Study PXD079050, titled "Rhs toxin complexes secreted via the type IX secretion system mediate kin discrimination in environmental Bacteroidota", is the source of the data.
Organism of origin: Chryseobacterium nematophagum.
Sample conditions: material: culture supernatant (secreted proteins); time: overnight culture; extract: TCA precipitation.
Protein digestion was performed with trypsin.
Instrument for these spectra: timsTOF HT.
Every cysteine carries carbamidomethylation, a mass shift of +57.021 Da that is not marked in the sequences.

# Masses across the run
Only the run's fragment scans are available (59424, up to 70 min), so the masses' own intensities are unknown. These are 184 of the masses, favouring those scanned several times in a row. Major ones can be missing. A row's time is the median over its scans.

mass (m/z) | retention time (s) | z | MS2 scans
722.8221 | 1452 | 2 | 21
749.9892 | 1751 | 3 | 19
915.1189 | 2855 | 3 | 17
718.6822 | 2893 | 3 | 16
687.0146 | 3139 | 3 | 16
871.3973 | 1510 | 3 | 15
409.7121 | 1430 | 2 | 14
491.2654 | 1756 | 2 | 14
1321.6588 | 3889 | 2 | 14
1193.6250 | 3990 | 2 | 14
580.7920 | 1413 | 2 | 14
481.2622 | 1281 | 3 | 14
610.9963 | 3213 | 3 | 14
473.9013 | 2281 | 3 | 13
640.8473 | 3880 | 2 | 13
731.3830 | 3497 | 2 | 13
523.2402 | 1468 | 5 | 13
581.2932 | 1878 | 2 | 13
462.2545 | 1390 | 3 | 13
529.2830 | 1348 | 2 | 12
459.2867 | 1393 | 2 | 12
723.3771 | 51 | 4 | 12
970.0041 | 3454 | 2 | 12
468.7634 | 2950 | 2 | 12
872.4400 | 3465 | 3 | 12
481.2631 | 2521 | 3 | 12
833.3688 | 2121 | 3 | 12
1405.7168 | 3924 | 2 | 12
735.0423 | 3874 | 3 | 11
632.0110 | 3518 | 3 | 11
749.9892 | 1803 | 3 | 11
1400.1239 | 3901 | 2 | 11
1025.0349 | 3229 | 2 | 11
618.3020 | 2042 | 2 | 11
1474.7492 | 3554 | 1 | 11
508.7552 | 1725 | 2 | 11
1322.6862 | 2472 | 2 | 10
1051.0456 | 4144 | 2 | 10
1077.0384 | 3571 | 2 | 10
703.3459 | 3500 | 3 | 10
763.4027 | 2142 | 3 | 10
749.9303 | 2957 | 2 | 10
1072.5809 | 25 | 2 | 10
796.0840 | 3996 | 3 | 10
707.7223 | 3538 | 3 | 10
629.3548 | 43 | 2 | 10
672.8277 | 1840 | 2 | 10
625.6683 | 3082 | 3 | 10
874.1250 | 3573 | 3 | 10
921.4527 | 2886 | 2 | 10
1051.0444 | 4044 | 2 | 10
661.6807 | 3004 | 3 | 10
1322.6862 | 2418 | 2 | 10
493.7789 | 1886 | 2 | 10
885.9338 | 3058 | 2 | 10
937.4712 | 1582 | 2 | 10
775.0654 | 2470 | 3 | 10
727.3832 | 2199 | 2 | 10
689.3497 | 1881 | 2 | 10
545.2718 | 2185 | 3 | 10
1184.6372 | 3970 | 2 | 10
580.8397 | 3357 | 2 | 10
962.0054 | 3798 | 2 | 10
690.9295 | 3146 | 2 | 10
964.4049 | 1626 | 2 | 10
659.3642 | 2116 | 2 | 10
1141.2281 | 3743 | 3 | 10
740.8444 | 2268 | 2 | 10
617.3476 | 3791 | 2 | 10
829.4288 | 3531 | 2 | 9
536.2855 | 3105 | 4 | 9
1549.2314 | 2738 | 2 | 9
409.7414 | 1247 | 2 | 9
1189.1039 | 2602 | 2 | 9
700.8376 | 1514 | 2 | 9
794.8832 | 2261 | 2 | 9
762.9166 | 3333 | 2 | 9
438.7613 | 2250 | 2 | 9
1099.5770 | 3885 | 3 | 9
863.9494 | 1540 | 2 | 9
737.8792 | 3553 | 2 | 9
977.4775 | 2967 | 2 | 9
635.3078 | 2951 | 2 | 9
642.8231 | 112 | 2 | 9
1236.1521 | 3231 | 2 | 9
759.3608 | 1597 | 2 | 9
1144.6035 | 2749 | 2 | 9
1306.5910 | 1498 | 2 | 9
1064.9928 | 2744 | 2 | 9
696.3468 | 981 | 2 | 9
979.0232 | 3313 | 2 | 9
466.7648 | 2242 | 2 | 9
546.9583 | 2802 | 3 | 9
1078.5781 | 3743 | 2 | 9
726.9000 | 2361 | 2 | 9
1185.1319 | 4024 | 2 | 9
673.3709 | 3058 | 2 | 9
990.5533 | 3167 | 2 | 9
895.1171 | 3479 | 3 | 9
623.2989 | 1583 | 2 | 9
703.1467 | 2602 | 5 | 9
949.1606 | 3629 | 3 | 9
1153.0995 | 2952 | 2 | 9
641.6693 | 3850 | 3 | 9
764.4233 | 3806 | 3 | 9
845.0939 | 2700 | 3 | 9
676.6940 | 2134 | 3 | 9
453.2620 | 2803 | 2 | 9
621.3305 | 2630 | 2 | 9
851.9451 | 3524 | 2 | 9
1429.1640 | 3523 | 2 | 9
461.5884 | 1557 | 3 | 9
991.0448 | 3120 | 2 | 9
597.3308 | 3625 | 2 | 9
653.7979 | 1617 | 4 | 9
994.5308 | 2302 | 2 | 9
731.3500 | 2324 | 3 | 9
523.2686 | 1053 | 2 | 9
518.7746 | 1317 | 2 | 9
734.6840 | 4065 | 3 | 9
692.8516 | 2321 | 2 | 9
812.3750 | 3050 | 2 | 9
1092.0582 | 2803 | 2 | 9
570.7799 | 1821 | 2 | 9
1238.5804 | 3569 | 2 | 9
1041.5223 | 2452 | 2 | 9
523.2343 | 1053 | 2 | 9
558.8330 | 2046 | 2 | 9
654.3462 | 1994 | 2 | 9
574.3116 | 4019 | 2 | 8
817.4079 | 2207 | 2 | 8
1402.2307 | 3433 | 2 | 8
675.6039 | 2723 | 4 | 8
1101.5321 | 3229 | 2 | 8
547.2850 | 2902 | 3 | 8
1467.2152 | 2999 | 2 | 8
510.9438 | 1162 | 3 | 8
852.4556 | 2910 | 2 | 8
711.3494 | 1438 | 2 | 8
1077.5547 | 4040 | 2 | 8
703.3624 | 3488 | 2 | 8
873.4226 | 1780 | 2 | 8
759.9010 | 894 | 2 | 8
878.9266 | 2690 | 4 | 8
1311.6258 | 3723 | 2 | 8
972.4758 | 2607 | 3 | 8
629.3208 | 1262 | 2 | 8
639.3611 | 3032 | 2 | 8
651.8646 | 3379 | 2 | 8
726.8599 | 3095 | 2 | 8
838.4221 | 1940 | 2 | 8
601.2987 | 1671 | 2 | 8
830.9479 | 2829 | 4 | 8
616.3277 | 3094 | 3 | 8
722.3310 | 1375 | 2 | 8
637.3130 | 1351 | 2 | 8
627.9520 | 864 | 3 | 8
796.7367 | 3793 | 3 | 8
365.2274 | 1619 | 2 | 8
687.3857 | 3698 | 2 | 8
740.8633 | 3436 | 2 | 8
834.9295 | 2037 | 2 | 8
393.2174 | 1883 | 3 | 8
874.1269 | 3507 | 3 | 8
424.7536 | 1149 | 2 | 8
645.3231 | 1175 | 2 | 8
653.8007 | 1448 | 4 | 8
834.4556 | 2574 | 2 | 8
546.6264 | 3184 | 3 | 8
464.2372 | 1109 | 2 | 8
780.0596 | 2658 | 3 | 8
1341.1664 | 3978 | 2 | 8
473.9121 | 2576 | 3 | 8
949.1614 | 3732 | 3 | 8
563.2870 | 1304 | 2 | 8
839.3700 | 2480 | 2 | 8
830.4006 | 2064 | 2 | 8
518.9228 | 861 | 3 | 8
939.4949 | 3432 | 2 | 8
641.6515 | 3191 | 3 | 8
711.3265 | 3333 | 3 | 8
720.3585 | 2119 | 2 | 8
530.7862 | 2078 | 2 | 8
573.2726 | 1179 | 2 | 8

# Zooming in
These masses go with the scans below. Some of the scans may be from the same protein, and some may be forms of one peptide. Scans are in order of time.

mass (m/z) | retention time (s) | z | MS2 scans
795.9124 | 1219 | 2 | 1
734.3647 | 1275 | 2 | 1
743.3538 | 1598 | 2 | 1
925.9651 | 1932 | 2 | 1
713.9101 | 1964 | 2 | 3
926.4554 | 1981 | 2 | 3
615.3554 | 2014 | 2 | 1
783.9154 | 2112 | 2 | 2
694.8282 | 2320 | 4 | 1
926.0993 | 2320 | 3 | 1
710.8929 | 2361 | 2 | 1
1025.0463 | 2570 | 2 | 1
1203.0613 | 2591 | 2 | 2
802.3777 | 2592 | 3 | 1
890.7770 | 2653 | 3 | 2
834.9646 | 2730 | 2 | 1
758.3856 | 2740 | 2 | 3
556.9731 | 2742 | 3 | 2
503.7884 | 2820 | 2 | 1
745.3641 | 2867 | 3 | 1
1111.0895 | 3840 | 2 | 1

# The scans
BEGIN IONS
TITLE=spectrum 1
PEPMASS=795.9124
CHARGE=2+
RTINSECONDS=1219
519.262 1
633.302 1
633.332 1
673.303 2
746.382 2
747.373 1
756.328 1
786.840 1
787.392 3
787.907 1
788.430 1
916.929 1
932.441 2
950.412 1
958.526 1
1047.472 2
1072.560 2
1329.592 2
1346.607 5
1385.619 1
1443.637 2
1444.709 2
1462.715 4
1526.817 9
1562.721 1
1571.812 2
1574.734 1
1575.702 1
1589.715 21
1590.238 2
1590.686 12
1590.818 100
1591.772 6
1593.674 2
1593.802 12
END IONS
Proposed peptide: KKM[+15.9949]DNPNLEASSLK
ID confidence: 0.90
Next best: nothing close
Protein: Valine--tRNA ligase (valS, A0A3M7L923)
Peak assignments: 958.53 y9+, 1072.56 y10+, 1462.72 y13+, 519.26 b4+, 633.30 b5+, 1444.71 b13+, 787.39 prec-NH3++, 1590.82 prec+

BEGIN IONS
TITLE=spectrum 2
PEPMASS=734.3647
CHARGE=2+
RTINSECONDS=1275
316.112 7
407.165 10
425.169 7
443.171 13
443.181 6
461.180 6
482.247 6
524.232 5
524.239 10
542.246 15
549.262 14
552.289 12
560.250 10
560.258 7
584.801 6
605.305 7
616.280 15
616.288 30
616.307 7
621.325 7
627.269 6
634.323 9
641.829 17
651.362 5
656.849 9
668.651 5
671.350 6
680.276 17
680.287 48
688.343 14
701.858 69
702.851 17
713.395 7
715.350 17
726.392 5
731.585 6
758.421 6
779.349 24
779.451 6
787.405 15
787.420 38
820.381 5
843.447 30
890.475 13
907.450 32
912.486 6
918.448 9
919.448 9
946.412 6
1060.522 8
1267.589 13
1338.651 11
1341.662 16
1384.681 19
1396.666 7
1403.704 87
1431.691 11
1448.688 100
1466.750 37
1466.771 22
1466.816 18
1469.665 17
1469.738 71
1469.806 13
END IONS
Proposed peptide: AEDYVNKVGTSER
ID confidence: 0.90
Next best: nothing close
Protein: Valine--tRNA ligase (valS, A0A3M7L923)
Peak assignments: 549.26 y5+, 890.48 y8+, 634.32 y11++, 1396.67 y12+, 316.11 b3+, 820.38 b7+, 919.45 b8+, 758.42 y7-H2O+

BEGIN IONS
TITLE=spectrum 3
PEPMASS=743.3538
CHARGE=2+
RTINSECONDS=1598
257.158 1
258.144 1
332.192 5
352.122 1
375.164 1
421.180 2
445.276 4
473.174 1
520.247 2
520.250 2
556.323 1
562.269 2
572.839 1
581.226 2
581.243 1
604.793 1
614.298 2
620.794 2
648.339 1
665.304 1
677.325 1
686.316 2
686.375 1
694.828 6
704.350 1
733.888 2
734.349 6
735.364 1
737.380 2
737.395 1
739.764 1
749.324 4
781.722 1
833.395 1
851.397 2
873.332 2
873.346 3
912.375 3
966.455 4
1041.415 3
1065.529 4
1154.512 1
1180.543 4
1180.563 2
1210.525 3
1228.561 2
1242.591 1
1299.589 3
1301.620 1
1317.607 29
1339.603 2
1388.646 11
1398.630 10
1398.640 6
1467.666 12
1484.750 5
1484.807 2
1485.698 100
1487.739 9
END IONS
Proposed peptide: PAHDVNDYEIGQK
ID confidence: 0.99
Next best: nothing close
Protein: Valine--tRNA ligase (valS, A0A3M7L923)
Peak assignments: 332.19 y3+, 445.28 y4+, 737.38 y6+, 966.46 y8+, 1065.53 y9+, 1180.54 y10+, 1317.61 y11+, 1388.65 y12+, 694.83 y12++, 421.18 b4+, 520.25 b5+, 749.32 b7+, 375.16 b7++, 912.38 b8+, 1041.42 b9+, 1154.51 b10+, 1339.60 b12+, 258.14 y2-NH3+, 1299.59 y11-H2O+, 686.32 y12-NH3++, 734.35 prec-H2O++, 1485.70 prec+

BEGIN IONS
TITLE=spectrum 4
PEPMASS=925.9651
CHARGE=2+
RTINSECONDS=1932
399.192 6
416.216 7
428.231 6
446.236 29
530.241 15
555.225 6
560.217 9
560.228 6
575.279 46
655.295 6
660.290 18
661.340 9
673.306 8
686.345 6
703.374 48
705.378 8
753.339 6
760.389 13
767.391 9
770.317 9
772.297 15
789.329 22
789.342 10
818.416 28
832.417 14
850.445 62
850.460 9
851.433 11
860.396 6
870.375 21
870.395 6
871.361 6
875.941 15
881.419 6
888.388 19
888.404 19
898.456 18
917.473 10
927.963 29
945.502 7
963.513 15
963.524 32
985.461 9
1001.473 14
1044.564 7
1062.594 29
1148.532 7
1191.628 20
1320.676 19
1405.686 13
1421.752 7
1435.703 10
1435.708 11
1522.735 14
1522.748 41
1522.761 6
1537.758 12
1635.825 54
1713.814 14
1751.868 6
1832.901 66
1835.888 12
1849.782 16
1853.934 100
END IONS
Proposed peptide: TNISDEEVIFKEQNGK
ID confidence: 0.99
Next best: nothing close
Protein: Valine--tRNA ligase (valS, A0A3M7L923)
Peak assignments: 446.24 y4+, 575.28 y5+, 703.37 y6+, 850.45 y7+, 963.52 y8+, 1062.59 y9+, 1191.63 y10+, 1320.68 y11+, 1435.71 y12+, 1522.74 y13+, 1635.83 y14+, 818.42 y14++, 416.22 b4+, 660.29 b6+, 789.33 b7+, 888.39 b8+, 1001.47 b9+, 1148.53 b10+, 1405.69 b12+, 686.35 y6-NH3+, 832.42 y7-H2O+, 945.50 y8-H2O+, 399.19 b4-NH3+, 772.30 b7-NH3+, 870.38 b8-H2O+, 871.36 b8-NH3+, 860.40 a8+

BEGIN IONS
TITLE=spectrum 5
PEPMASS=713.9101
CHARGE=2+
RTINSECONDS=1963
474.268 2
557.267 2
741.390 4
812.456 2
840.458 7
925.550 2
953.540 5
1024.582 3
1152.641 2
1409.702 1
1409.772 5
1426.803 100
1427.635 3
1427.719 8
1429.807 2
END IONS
Proposed peptide: RGVEDALVIAQQK
ID confidence: 0.99
Next best: nothing close
Protein: Valine--tRNA ligase (valS, A0A3M7L923)
Peak assignments: 474.27 y4+, 557.27 b5+, 741.39 b7+, 840.46 b8+, 953.54 b9+, 1024.58 b10+, 1152.64 b11+, 925.55 a9+, 1426.80 prec+

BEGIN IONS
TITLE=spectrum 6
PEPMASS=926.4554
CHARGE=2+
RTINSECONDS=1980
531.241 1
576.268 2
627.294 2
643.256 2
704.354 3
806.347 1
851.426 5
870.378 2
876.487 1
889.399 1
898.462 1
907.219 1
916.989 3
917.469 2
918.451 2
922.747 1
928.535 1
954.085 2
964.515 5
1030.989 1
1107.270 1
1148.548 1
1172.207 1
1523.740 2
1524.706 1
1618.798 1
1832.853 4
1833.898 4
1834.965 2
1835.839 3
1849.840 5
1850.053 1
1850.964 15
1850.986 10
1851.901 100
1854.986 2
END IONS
Against scan 4, the neutral mass is about 0.98 Da heavier. Shared peaks include scan 4's b10+. Moved by the same mass: scan 4's y5+ to 576.27, y6+ to 704.35, y7+ to 851.43, y8+ to 964.52, y13+ to 1523.74.
Proposed peptide: TNISDEEVIFKEQN[+0.9840]GK
ID confidence: 0.65
Next best: TNISDEEVIFKEQ[+0.9840]NGK (0.25)
The doubt is over which residue is modified.
Protein: Valine--tRNA ligase (valS, A0A3M7L923)
Peak assignments, taking the likeliest candidate: 576.27 y5+, 704.35 y6+, 851.43 y7+, 964.52 y8+, 1523.74 y13+, 531.24 b5+, 1148.55 b10+, 1618.80 y14-H2O+, 643.26 b6-NH3+, 870.38 b8-H2O+, 1851.90 prec+

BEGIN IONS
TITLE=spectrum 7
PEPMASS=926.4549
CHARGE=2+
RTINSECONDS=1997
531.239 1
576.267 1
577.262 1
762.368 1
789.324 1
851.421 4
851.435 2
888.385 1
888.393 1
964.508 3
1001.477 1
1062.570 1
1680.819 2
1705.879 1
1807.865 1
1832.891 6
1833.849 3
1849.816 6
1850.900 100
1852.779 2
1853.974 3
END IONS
Compared with scan 4, this peptide measures about 0.98 Da heavier. Recurring here: that scan's b7+, b8+ and b9+. Shifted by that mass: that scan's y5+ to 576.27, y7+ to 851.42, y8+ to 964.51.
Proposed peptide: TNISDEEVIFKEQN[+0.9840]GK
ID confidence: 0.65
Next best: TNISDEEVIFKEQ[+0.9840]NGK (0.20)
The doubt is over which residue is modified.
Protein: Valine--tRNA ligase (valS, A0A3M7L923)
Peak assignments, taking the likeliest candidate: 576.27 y5+, 851.42 y7+, 964.51 y8+, 762.37 y13++, 531.24 b5+, 789.32 b7+, 888.39 b8+, 1001.48 b9+

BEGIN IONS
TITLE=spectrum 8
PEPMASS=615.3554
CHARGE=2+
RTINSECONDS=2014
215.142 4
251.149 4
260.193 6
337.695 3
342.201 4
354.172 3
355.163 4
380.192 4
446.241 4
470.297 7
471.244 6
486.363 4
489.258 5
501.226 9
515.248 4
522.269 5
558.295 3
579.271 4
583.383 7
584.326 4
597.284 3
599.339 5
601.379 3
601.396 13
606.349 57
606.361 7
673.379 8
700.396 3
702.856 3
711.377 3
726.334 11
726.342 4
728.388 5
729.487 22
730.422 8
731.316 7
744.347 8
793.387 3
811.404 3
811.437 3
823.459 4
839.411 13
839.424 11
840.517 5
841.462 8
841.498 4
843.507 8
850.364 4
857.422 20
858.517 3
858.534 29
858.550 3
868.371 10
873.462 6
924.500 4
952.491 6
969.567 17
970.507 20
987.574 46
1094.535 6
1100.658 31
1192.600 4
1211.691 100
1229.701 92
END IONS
Proposed peptide: ELEEKDLLLK
ID confidence: 0.99
Next best: nothing close
Protein: Valine--tRNA ligase (valS, A0A3M7L923)
Peak assignments: 260.19 y2+, 486.36 y4+, 601.40 y5+, 729.49 y6+, 858.53 y7+, 987.57 y8+, 1100.66 y9+, 501.23 b4+, 744.35 b6+, 857.42 b7+, 970.51 b8+, 583.38 y5-H2O+, 840.52 y7-H2O+, 841.50 y7-NH3+, 969.57 y8-H2O+, 354.17 b3-H2O+, 726.33 b6-H2O+, 839.41 b7-H2O+, 952.49 b8-H2O+, 215.14 a2+, 606.35 prec-H2O++, 1229.70 prec+, 342.20 internal DLL, 470.30 internal KDLL
Looks chimeric with: HIHTLAEAYGATVILHTDHCAK, charge 4, m/z 615.31; its peaks: 251.15 b2+, 489.26 b4+, 673.38 b6+, 731.32 y6+, 868.37 y7+, 873.46 b8+

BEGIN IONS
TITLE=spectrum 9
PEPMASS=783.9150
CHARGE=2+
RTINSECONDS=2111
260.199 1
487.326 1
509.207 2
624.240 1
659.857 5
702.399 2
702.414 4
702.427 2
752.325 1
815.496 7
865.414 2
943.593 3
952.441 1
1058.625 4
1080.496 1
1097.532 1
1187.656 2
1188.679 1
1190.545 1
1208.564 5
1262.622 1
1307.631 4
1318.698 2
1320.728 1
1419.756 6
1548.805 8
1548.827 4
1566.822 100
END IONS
Proposed peptide: FTMEDKLSQQVIK
ID confidence: 0.99
Next best: nothing close
Protein: Valine--tRNA ligase (valS, A0A3M7L923)
Peak assignments: 260.20 y2+, 487.33 y4+, 702.41 y6+, 815.50 y7+, 943.59 y8+, 1058.63 y9+, 1187.66 y10+, 1318.70 y11+, 659.86 y11++, 1419.76 y12+, 509.21 b4+, 624.24 b5+, 752.33 b6+, 865.41 b7+, 952.44 b8+, 1080.50 b9+, 1208.56 b10+, 1307.63 b11+, 1190.55 b10-H2O+, 1566.82 prec+

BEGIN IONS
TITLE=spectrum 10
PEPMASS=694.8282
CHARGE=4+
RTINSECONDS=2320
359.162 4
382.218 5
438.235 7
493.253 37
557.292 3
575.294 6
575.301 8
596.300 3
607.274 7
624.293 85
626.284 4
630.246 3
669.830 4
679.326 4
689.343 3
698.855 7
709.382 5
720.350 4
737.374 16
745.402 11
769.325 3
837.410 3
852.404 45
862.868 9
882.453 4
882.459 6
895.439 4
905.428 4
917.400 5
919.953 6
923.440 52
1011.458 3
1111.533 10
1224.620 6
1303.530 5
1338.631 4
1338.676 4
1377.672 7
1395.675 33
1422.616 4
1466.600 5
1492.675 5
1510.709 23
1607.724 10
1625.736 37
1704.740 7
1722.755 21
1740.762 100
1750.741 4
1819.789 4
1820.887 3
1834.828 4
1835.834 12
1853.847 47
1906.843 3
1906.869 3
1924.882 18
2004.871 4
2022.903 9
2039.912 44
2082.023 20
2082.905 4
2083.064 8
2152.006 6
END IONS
Proposed peptide: HNLQMIDALDDDGNLNDHGLHYAGK
ID confidence: 0.99
Next best: nothing close
Protein: Valine--tRNA ligase (valS, A0A3M7L923)
Peak assignments: 438.24 y4+, 575.29 y5+, 745.40 y7+, 882.46 y8+, 1111.53 y10+, 1224.62 y11+, 669.83 y12++, 1395.68 y13+, 1510.71 y14+, 1625.74 y15+, 1740.76 y16+, 1853.85 y17+, 1924.88 y18+, 2039.91 y19+, 493.25 b4+, 624.29 b5+, 737.37 b6+, 852.40 b7+, 923.44 b8+, 1377.67 y13-H2O+, 689.34 y13-H2O++, 1607.72 y15-H2O+, 1722.76 y16-H2O+, 1835.83 y17-H2O+, 1906.87 y18-H2O+, 2022.90 y19-NH3+, 1011.46 y19-H2O++, 607.27 b5-NH3+, 720.35 b6-NH3+, 905.43 b8-H2O+, 596.30 a5+, 709.38 a6+

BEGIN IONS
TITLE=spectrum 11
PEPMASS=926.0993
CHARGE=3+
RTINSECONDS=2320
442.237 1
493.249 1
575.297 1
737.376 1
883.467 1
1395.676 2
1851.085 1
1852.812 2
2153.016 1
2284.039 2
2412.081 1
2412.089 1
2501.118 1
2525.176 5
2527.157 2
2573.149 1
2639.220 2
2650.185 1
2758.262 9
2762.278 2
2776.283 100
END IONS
The same neutral mass as scan 10, at another charge and at about the same time. Shared peaks include that scan's b4+, b6+, y5+ and y13+.
Proposed peptide: HNLQMIDALDDDGNLNDHGLHYAGK
ID confidence: 0.90
Next best: nothing close
Protein: Valine--tRNA ligase (valS, A0A3M7L923)
Peak assignments: 575.30 y5+, 1395.68 y13+, 2284.04 y21+, 2412.09 y22+, 2525.18 y23+, 2639.22 y24+, 493.25 b4+, 737.38 b6+, 2573.15 b23+, 2776.28 prec+

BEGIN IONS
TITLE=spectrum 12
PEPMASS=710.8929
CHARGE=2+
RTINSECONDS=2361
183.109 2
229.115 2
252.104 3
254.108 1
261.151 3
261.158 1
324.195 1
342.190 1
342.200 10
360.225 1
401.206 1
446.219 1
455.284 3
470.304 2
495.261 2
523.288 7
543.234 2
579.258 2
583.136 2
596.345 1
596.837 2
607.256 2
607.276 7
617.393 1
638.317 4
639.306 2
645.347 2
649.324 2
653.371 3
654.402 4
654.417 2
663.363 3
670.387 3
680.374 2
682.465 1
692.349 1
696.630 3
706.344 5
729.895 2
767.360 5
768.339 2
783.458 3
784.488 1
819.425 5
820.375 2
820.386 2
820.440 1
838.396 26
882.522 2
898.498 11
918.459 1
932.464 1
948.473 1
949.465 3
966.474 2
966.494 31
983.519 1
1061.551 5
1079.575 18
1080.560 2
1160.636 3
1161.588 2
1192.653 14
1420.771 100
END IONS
Proposed peptide: DLLLKAEDYVNK
ID confidence: 0.99
Next best: nothing close
Protein: Valine--tRNA ligase (valS, A0A3M7L923)
Peak assignments: 261.16 y2+, 360.23 y3+, 523.29 y4+, 638.32 y5+, 767.36 y6+, 838.40 y7+, 966.49 y8+, 1079.58 y9+, 1192.65 y10+, 596.84 y10++, 653.37 y11++, 229.12 b2+, 342.20 b3+, 455.28 b4+, 654.42 b6+, 783.46 b7+, 898.50 b8+, 1061.55 b9+, 1160.64 b10+, 820.39 y7-H2O+, 948.47 y8-H2O+, 949.47 y8-NH3+, 324.20 b3-H2O+, 1420.77 prec+

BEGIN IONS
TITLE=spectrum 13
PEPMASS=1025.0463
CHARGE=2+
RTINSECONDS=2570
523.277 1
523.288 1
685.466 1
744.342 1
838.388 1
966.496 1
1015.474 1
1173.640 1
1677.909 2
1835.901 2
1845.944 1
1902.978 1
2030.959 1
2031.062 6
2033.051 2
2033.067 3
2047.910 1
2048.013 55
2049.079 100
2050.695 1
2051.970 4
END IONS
Relative to scan 12, this peptide measures about 628.31 Da heavier. Shared peaks include scan 12's y4+, y7+ and y8+.
Proposed peptide: ELEEKDLLLKAEDYVNK
ID confidence: 0.90
Next best: nothing close
Protein: Valine--tRNA ligase (valS, A0A3M7L923)
Peak assignments: 523.29 y4+, 838.39 y7+, 966.50 y8+, 1677.91 y14+, 744.34 b6+, 1902.98 b16+, 2049.08 prec+

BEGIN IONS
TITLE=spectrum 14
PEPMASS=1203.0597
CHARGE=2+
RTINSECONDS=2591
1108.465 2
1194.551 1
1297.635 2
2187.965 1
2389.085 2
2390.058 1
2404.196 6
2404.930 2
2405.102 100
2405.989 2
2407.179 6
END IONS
Proposed peptide: MQGFNACWIPGTDHASIATEAK
ID confidence: 0.60
Next best: anything else (0.40)
Protein: Valine--tRNA ligase (valS, A0A3M7L923), if the peptide is right
Peak assignments: 1297.64 y13+, 1108.47 b9+, 2187.97 b20+, 1194.55 prec-NH3++, 2405.10 prec+

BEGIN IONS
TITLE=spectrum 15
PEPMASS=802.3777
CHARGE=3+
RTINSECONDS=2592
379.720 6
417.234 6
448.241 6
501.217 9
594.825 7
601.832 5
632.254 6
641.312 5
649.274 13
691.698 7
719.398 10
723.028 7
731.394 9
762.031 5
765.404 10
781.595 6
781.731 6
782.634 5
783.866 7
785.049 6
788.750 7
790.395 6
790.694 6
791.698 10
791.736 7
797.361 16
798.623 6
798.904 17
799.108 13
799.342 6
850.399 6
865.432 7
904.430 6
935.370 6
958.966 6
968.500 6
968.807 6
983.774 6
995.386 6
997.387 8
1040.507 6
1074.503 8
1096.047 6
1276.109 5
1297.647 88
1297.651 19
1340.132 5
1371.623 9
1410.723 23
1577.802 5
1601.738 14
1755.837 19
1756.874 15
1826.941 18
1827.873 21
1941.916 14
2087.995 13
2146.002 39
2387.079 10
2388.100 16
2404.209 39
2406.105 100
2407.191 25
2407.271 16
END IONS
Proposed peptide: MQGFNACWIPGTDHASIATEAK
ID confidence: 0.90
Next best: nothing close
Protein: Valine--tRNA ligase (valS, A0A3M7L923)
Peak assignments: 448.24 y4+, 719.40 y7+, 1297.65 y13+, 1410.72 y14+, 798.90 y15++, 1827.87 y17+, 1941.92 y18+, 2146.00 y20+, 649.27 b6+, 995.39 b8+, 790.40 y15-NH3++, 632.25 b6-NH3+, 799.34 b14-H2O++

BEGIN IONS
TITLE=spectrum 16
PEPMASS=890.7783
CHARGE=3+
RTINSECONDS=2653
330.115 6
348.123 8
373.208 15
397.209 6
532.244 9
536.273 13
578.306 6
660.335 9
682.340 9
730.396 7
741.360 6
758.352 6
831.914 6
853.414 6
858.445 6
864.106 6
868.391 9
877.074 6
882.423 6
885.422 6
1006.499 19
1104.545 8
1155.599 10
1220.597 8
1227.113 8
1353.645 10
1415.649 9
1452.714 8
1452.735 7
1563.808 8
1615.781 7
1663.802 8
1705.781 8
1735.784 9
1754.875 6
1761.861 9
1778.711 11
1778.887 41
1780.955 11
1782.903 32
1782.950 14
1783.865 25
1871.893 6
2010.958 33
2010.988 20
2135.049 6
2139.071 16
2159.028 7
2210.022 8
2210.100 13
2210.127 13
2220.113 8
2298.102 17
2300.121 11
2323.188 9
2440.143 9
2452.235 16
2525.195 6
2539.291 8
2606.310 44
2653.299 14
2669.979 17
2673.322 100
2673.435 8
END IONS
Proposed peptide: MSEIAKPALDVVM[+15.9949]DDEVKFYPEK
ID confidence: 0.90
Next best: nothing close
Protein: Valine--tRNA ligase (valS, A0A3M7L923)
Peak assignments: 373.21 y3+, 536.27 y4+, 758.35 y12++, 2010.96 y17+, 2139.07 y18+, 2210.10 y19+, 2323.19 y20+, 2452.24 y21+, 2539.29 y22+, 348.12 b3+, 532.24 b5+, 660.34 b6+, 1155.60 b11+, 578.31 b11++, 2135.05 b19+, 2298.10 b20+, 1778.89 y15-CH4SO+, 330.12 b3-H2O+, 1452.74 b14-CH4SO+, 397.21 internal PALD

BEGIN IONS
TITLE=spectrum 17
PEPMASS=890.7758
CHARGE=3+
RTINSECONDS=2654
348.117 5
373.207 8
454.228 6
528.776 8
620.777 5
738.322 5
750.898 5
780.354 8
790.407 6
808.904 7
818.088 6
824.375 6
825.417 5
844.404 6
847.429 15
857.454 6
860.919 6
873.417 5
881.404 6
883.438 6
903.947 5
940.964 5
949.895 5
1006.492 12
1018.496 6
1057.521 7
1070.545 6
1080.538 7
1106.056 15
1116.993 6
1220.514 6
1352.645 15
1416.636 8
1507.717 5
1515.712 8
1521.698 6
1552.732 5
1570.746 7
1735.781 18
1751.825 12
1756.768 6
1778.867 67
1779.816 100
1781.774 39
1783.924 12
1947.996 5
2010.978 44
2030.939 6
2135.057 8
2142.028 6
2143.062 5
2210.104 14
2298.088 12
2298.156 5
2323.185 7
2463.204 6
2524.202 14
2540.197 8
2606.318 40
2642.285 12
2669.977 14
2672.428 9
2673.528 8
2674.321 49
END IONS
Same precursor as scan 16 and at about the same time. The peaks in common include that scan's b3+, b19+, b20+, y3+, y17+, y19+ and y20+.
Proposed peptide: MSEIAKPALDVVM[+15.9949]DDEVKFYPEK
ID confidence: 0.90
Next best: nothing close
Protein: Valine--tRNA ligase (valS, A0A3M7L923)
Peak assignments: 373.21 y3+, 1416.64 y11+, 1515.71 y12+, 2010.98 y17+, 2210.10 y19+, 2323.19 y20+, 818.09 y21+++, 348.12 b3+, 528.78 b10++, 2135.06 b19+, 2298.09 b20+, 2524.20 b22+, 1352.65 y11-CH4SO+

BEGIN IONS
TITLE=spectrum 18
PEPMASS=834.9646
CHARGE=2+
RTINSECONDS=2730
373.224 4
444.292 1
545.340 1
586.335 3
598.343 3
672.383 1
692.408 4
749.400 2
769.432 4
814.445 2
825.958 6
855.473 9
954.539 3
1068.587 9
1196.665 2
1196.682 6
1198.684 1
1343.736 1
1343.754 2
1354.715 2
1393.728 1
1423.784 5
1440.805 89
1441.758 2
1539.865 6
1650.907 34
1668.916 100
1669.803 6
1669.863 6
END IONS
Proposed peptide: EVPFKNVYFTGIVR
ID confidence: 0.99
Next best: nothing close
Protein: Valine--tRNA ligase (valS, A0A3M7L923)
Peak assignments: 444.29 y4+, 545.34 y5+, 692.41 y6+, 855.47 y7+, 954.54 y8+, 1068.59 y9+, 1196.68 y10+, 1343.75 y11+, 672.38 y11++, 1440.81 y12+, 1539.87 y13+, 814.45 b7+, 1423.78 y12-NH3+, 825.96 prec-H2O++, 1668.92 prec+, 373.22 internal PFK, 586.34 internal PFKNV, 749.40 internal PFKNVY

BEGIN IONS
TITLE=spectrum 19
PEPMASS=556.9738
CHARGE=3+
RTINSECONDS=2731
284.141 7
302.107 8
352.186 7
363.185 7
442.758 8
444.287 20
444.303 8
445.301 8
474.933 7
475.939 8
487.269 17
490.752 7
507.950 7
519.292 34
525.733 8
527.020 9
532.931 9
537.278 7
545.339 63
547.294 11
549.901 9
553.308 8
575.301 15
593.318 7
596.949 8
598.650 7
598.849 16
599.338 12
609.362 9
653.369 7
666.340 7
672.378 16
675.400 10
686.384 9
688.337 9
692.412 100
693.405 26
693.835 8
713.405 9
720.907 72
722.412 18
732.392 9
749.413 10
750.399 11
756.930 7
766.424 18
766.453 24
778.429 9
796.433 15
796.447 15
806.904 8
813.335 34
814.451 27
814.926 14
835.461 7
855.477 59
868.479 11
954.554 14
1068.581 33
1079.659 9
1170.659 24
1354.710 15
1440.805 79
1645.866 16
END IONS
The same neutral mass as scan 18, in a different charge state and at about the same time. Shared peaks include that scan's y4+, y5+, y6+, y7+, y8+, y9+, y11++ and y12+.
Proposed peptide: EVPFKNVYFTGIVR
ID confidence: 0.99
Next best: nothing close
Protein: Valine--tRNA ligase (valS, A0A3M7L923)
Peak assignments: 444.29 y4+, 545.34 y5+, 692.41 y6+, 855.48 y7+, 954.55 y8+, 1068.58 y9+, 598.85 y10++, 672.38 y11++, 1440.81 y12+, 720.91 y12++, 814.45 b7+, 796.43 b7-H2O+, 487.27 internal PFKN

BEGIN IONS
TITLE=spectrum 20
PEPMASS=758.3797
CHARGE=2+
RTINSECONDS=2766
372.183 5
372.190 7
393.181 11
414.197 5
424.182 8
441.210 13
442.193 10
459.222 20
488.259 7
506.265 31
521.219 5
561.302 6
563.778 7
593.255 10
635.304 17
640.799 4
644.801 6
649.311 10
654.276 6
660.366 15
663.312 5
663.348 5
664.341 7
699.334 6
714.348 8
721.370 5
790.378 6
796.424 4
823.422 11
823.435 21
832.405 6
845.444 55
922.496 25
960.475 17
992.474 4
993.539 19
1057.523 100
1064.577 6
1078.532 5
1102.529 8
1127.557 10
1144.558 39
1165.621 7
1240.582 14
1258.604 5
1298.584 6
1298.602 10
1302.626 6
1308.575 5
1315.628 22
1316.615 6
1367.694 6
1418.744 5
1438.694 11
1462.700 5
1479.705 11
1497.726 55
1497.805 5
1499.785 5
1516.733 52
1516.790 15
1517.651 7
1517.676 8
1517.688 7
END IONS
Proposed peptide: SLGNSPDPLELMDK
ID confidence: 0.99
Next best: nothing close
Protein: Valine--tRNA ligase (valS, A0A3M7L923)
Peak assignments: 393.18 y3+, 506.27 y4+, 635.30 y5+, 845.44 y7+, 960.48 y8+, 1057.52 y9+, 1144.56 y10+, 1258.60 y11+, 1315.63 y12+, 372.19 b4+, 459.22 b5+, 488.26 y4-H2O+, 563.78 y10-H2O++, 1240.58 y11-H2O+, 1298.60 y12-NH3+, 649.31 y12-H2O++, 441.21 b5-H2O+, 442.19 b5-NH3+, 654.28 b7-NH3+, 992.47 b10-H2O+

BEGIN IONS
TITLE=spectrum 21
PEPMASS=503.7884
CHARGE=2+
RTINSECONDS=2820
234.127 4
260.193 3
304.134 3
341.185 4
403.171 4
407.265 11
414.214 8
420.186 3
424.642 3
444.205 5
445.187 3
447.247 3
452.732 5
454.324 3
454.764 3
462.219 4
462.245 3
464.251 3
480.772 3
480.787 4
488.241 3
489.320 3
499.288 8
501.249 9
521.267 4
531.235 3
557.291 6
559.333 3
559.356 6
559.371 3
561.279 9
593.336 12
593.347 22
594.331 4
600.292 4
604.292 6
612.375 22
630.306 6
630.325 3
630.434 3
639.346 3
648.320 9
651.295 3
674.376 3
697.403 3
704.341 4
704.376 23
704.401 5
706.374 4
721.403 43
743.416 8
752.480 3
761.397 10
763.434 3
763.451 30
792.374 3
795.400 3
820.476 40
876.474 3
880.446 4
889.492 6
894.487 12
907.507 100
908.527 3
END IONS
Proposed peptide: VSVQWFLK
ID confidence: 0.98
Next best: nothing close
Protein: Valine--tRNA ligase (valS, A0A3M7L923)
Peak assignments: 260.19 y2+, 407.27 y3+, 593.35 y4+, 721.40 y5+, 820.48 y6+, 907.51 y7+, 704.38 y5-NH3+, 889.49 y7-H2O+, 414.21 internal VQW, 501.25 internal SVQW

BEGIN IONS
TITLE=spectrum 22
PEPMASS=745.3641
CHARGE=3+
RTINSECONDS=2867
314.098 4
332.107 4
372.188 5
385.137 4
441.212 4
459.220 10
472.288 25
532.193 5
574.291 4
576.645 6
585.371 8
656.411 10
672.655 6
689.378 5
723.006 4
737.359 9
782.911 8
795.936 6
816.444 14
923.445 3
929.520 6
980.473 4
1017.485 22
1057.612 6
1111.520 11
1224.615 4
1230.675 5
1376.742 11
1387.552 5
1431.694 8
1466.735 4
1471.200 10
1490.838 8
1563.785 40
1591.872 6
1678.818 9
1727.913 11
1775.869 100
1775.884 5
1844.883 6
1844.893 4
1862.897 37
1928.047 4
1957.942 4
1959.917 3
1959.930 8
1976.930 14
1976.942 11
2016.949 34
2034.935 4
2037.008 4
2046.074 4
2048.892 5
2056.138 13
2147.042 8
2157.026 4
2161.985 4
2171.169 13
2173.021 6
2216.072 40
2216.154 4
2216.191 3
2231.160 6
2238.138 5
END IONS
Against scan 20, this peptide measures about 718.33 Da heavier. The peaks in common include scan 20's b4+ and b5+. Shifted by that mass: that scan's y3+ to 1111.52 (y10+ here), y4+ to 1224.62 (y11+ here), y7+ to 1563.79 (y14+ here), y8+ to 1678.82 (y15+ here), y9+ to 1775.87 (y16+ here).
Proposed peptide: SLGNSPDPLELMDKYGADGVR
ID confidence: 0.99
Next best: nothing close
Protein: Valine--tRNA ligase (valS, A0A3M7L923)
Peak assignments: 574.29 y6+, 737.36 y7+, 980.47 y9+, 1111.52 y10+, 1224.62 y11+, 1466.74 y13+, 1563.79 y14+, 1678.82 y15+, 1775.87 y16+, 1862.90 y17+, 1976.94 y18+, 1017.49 y19++, 2147.04 y20+, 372.19 b4+, 459.22 b5+, 1844.88 y17-H2O+, 923.45 y17-NH3++, 1959.92 y18-NH3+, 2016.95 y19-NH3+, 441.21 b5-H2O+

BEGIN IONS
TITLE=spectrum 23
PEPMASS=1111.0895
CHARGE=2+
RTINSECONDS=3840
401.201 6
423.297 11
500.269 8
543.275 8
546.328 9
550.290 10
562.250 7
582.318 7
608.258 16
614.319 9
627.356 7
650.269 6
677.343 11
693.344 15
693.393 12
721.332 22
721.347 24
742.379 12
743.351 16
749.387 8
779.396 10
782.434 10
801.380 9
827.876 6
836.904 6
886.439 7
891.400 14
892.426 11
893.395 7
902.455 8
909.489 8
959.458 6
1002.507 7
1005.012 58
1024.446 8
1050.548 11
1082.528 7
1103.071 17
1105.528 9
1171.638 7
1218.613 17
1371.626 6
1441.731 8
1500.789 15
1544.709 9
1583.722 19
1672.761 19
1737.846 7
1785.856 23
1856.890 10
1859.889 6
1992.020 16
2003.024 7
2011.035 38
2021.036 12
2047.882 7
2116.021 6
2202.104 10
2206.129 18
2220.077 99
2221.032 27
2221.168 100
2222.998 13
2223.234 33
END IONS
Proposed peptide: VIPIIEDEYVDIEFGTGALK
ID confidence: 0.90
Next best: nothing close
Protein: Valine--tRNA ligase (valS, A0A3M7L923)
Peak assignments: 546.33 y6+, 693.39 y7+, 1050.55 y10+, 1441.73 y13+, 1005.01 y18++, 423.30 b4+, 909.49 b8+, 1171.64 b10+, 1992.02 y18-NH3+, 2221.17 prec+

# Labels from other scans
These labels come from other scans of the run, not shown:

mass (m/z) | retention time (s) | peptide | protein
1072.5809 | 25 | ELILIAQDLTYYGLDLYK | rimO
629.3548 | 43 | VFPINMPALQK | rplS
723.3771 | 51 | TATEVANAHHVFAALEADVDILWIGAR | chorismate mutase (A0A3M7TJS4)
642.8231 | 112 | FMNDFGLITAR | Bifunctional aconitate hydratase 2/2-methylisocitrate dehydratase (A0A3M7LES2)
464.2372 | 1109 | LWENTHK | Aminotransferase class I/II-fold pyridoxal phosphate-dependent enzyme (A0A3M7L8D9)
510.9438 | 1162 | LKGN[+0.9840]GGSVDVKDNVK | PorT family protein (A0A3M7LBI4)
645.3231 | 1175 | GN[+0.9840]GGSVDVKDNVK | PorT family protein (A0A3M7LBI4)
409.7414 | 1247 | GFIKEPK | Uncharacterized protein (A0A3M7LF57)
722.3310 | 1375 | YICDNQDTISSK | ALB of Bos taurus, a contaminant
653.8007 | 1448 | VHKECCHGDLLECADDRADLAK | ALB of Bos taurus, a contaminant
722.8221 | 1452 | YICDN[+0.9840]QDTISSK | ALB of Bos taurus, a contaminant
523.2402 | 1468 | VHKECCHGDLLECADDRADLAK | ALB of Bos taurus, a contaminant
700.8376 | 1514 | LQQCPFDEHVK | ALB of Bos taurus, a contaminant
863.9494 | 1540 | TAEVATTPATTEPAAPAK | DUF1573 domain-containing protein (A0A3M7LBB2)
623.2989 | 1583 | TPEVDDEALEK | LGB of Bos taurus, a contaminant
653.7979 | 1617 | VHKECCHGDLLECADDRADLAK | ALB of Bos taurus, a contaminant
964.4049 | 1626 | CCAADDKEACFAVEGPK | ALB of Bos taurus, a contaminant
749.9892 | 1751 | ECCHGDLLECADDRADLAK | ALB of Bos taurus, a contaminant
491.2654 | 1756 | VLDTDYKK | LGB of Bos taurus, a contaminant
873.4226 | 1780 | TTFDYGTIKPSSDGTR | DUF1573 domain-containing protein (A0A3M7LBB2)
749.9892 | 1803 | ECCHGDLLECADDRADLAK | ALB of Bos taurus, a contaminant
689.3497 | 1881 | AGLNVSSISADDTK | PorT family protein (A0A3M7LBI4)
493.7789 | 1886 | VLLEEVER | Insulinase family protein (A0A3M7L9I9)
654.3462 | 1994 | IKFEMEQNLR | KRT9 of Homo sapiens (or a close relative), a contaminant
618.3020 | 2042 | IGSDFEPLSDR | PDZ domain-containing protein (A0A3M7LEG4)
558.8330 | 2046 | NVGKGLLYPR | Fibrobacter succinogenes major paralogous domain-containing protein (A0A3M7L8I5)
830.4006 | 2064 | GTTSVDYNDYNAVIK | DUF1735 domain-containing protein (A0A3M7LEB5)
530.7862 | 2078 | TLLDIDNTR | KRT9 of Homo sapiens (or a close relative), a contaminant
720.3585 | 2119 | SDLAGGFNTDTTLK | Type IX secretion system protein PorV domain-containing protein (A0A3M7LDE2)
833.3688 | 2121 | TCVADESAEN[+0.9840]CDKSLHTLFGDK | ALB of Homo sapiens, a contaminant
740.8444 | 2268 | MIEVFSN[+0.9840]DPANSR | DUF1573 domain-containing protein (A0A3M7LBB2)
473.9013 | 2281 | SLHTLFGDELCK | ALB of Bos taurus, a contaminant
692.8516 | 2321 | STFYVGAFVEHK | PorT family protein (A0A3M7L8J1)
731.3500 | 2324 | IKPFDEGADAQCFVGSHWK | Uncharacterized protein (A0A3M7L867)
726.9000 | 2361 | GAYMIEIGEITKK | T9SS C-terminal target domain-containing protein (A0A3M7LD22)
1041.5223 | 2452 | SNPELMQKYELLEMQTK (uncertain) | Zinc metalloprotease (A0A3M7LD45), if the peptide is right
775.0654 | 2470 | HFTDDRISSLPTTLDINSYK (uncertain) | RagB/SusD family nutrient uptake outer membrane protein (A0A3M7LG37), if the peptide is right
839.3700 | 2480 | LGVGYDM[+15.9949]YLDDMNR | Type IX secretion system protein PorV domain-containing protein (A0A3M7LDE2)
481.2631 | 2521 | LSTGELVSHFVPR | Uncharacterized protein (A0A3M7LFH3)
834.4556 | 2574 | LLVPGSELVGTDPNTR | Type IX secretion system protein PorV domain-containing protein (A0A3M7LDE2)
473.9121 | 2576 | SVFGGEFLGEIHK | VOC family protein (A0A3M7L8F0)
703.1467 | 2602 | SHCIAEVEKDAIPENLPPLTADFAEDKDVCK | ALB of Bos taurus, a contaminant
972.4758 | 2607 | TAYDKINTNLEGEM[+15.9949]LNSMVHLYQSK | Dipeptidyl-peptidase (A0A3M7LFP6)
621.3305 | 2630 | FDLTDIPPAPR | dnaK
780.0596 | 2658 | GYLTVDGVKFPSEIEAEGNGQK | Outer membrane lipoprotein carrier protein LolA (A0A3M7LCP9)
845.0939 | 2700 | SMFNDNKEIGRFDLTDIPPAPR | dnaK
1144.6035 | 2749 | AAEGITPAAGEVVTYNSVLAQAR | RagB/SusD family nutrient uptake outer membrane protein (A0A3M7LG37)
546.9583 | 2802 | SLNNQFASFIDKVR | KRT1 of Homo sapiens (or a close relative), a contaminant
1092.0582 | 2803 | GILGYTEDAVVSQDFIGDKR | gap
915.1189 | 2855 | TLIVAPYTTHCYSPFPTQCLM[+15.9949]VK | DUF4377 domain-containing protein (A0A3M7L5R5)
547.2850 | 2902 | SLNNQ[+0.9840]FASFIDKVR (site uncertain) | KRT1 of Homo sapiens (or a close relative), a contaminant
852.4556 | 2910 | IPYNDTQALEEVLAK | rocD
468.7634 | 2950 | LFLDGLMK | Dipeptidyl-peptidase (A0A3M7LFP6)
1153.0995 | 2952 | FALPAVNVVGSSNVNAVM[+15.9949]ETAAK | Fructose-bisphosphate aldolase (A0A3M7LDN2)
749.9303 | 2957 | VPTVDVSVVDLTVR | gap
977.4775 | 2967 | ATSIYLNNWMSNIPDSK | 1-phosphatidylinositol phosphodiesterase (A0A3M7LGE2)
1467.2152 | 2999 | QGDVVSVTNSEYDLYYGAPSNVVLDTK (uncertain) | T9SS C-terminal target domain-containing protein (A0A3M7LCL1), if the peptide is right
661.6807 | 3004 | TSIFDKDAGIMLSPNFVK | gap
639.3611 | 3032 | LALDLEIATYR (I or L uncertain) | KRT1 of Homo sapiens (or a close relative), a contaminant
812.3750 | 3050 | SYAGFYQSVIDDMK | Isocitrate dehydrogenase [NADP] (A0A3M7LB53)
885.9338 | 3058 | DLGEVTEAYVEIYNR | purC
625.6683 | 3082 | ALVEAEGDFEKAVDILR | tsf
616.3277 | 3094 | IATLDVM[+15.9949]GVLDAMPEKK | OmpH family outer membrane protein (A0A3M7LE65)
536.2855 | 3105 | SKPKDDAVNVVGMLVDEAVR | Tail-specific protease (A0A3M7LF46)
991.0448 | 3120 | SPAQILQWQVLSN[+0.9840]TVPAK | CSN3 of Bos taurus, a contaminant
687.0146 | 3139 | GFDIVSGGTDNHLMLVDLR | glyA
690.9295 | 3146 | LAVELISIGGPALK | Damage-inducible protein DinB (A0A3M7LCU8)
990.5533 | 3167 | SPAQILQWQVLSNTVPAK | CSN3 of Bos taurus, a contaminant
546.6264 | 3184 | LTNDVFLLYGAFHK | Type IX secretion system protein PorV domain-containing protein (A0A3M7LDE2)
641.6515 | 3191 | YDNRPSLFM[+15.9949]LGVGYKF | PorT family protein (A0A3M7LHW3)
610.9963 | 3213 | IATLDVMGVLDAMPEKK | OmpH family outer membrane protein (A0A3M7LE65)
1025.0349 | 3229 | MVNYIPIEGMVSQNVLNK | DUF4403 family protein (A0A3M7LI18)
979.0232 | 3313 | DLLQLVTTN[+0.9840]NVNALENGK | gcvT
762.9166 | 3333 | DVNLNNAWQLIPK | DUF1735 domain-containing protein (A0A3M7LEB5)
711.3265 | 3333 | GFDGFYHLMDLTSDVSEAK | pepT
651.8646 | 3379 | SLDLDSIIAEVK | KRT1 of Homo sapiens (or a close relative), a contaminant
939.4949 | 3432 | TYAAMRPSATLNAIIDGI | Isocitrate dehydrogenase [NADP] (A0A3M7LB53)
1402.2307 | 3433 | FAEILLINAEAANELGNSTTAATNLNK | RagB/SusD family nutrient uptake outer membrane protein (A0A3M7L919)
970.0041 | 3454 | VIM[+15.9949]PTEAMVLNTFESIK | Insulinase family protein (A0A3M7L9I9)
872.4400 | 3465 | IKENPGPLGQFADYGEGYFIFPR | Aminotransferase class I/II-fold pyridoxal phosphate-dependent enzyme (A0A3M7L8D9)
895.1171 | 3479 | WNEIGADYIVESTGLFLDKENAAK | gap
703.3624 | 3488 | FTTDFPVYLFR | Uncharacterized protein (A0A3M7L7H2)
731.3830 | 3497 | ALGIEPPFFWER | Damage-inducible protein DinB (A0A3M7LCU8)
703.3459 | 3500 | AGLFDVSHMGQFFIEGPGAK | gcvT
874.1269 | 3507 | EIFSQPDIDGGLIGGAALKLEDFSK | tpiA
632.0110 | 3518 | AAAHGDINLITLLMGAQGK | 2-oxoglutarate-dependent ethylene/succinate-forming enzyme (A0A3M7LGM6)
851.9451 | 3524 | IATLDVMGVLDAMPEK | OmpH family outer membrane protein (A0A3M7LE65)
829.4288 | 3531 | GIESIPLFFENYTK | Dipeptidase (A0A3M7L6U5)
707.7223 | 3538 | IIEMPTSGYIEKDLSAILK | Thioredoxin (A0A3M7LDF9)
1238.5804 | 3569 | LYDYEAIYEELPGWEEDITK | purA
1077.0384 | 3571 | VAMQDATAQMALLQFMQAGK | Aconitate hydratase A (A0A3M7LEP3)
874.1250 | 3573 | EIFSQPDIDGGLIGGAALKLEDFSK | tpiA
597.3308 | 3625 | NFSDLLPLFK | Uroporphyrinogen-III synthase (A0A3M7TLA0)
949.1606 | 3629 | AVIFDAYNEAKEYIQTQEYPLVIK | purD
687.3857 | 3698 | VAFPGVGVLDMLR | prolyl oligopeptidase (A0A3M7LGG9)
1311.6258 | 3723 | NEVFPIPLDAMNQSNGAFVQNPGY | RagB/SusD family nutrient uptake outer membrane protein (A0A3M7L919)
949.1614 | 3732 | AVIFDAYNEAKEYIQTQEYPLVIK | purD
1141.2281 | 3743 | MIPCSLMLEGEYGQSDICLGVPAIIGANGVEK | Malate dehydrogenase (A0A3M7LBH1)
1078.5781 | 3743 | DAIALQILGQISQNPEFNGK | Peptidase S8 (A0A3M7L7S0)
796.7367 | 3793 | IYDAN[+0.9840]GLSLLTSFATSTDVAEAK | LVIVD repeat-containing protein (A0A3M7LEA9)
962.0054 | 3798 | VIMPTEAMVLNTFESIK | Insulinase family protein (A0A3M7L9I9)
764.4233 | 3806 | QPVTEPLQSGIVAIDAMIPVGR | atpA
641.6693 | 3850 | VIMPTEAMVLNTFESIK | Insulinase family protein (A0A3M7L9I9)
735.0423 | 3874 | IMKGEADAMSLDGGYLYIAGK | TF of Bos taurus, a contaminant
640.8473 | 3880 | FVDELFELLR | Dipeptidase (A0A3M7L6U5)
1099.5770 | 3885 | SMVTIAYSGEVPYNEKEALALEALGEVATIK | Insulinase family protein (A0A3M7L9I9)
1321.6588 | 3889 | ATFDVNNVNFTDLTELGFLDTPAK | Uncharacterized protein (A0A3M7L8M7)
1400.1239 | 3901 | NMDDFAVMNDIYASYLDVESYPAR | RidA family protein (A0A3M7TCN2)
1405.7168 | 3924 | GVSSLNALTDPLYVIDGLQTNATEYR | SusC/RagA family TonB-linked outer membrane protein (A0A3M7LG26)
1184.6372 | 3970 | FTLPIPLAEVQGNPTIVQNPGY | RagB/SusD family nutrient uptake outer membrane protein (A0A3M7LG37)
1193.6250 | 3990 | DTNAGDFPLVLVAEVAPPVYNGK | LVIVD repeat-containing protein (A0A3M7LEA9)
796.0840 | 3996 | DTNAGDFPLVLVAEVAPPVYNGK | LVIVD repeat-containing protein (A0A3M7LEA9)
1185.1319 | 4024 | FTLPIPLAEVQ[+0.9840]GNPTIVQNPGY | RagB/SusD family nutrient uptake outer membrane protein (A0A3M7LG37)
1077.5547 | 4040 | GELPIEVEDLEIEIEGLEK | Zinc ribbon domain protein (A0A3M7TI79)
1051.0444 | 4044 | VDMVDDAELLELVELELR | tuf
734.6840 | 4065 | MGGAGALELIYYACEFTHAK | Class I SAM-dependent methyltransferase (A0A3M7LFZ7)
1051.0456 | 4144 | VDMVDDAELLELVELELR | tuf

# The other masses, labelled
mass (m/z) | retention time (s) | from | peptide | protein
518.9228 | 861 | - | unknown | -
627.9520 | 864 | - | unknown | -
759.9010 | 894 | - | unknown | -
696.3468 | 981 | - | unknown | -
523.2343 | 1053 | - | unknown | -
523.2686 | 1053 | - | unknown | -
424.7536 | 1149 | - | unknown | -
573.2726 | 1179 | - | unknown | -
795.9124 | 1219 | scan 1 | KKM[+15.9949]DNPNLEASSLK | valS
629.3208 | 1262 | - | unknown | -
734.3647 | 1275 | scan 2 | AEDYVNKVGTSER | valS
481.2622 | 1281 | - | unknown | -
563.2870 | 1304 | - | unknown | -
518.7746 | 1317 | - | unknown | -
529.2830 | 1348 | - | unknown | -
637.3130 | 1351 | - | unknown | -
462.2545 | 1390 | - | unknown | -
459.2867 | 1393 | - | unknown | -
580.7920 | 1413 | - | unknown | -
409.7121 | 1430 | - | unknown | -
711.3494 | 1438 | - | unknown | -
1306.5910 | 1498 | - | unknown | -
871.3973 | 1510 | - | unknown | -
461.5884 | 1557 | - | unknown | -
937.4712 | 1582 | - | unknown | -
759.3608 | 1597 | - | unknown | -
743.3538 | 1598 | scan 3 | PAHDVNDYEIGQK | valS
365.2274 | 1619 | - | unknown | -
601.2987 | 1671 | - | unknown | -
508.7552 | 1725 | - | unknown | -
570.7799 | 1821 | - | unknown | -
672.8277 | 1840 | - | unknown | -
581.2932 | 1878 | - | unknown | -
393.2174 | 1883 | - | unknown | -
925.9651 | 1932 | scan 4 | TNISDEEVIFKEQNGK | valS
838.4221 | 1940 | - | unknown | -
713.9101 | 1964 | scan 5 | RGVEDALVIAQQK | valS
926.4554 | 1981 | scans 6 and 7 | TNISDEEVIFKEQN[+0.9840]GK (site uncertain) | valS
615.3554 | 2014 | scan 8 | ELEEKDLLLK | valS
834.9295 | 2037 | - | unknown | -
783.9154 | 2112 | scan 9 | FTMEDKLSQQVIK | valS
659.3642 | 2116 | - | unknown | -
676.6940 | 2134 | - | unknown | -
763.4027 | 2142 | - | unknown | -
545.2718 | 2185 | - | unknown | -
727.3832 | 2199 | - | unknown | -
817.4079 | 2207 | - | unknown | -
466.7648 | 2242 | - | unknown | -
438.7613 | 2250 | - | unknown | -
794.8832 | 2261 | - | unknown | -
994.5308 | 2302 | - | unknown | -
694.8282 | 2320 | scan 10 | HNLQMIDALDDDGNLNDHGLHYAGK | valS
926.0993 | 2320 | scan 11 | HNLQMIDALDDDGNLNDHGLHYAGK | valS
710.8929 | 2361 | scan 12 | DLLLKAEDYVNK | valS
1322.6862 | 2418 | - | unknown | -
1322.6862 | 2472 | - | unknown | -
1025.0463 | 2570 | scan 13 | ELEEKDLLLKAEDYVNK | valS
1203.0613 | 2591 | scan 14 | MQGFNACWIPGTDHASIATEAK (uncertain) | valS, if the peptide is right
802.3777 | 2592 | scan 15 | MQGFNACWIPGTDHASIATEAK | valS
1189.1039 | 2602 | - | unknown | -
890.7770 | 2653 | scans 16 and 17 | MSEIAKPALDVVM[+15.9949]DDEVKFYPEK | valS
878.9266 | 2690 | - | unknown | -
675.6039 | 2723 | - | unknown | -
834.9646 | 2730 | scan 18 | EVPFKNVYFTGIVR | valS
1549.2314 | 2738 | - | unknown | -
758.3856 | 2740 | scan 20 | SLGNSPDPLELMDK | valS
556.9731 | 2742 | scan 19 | EVPFKNVYFTGIVR | valS
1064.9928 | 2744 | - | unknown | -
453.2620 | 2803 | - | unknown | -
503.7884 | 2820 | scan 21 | VSVQWFLK | valS
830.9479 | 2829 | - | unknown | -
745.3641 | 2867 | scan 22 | SLGNSPDPLELMDKYGADGVR | valS
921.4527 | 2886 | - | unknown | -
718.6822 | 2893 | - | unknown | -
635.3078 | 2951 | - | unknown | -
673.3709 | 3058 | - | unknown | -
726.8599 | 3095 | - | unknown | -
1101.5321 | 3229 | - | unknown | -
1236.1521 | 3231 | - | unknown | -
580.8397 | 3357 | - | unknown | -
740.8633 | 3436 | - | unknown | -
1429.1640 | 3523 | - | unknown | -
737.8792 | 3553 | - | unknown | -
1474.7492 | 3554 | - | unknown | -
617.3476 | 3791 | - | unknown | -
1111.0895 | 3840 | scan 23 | VIPIIEDEYVDIEFGTGALK | valS
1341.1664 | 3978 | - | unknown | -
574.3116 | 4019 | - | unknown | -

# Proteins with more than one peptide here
- Scans 1, 2, 3, 4, 5, 6, 7, 8, 9, 10, 11, 12, 13, 15, 16, 17, 18, 19, 20, 21, 22 and 23: 17 peptides of Valine--tRNA ligase (valS, A0A3M7L923). These scans cover residues 69-90, 143-155, 181-196, 252-271, 274-311, 323-345, 354-384, 438-451, 515-528, 538-558 and 704-716 of its 871 residues. Scan 14 may belong here too.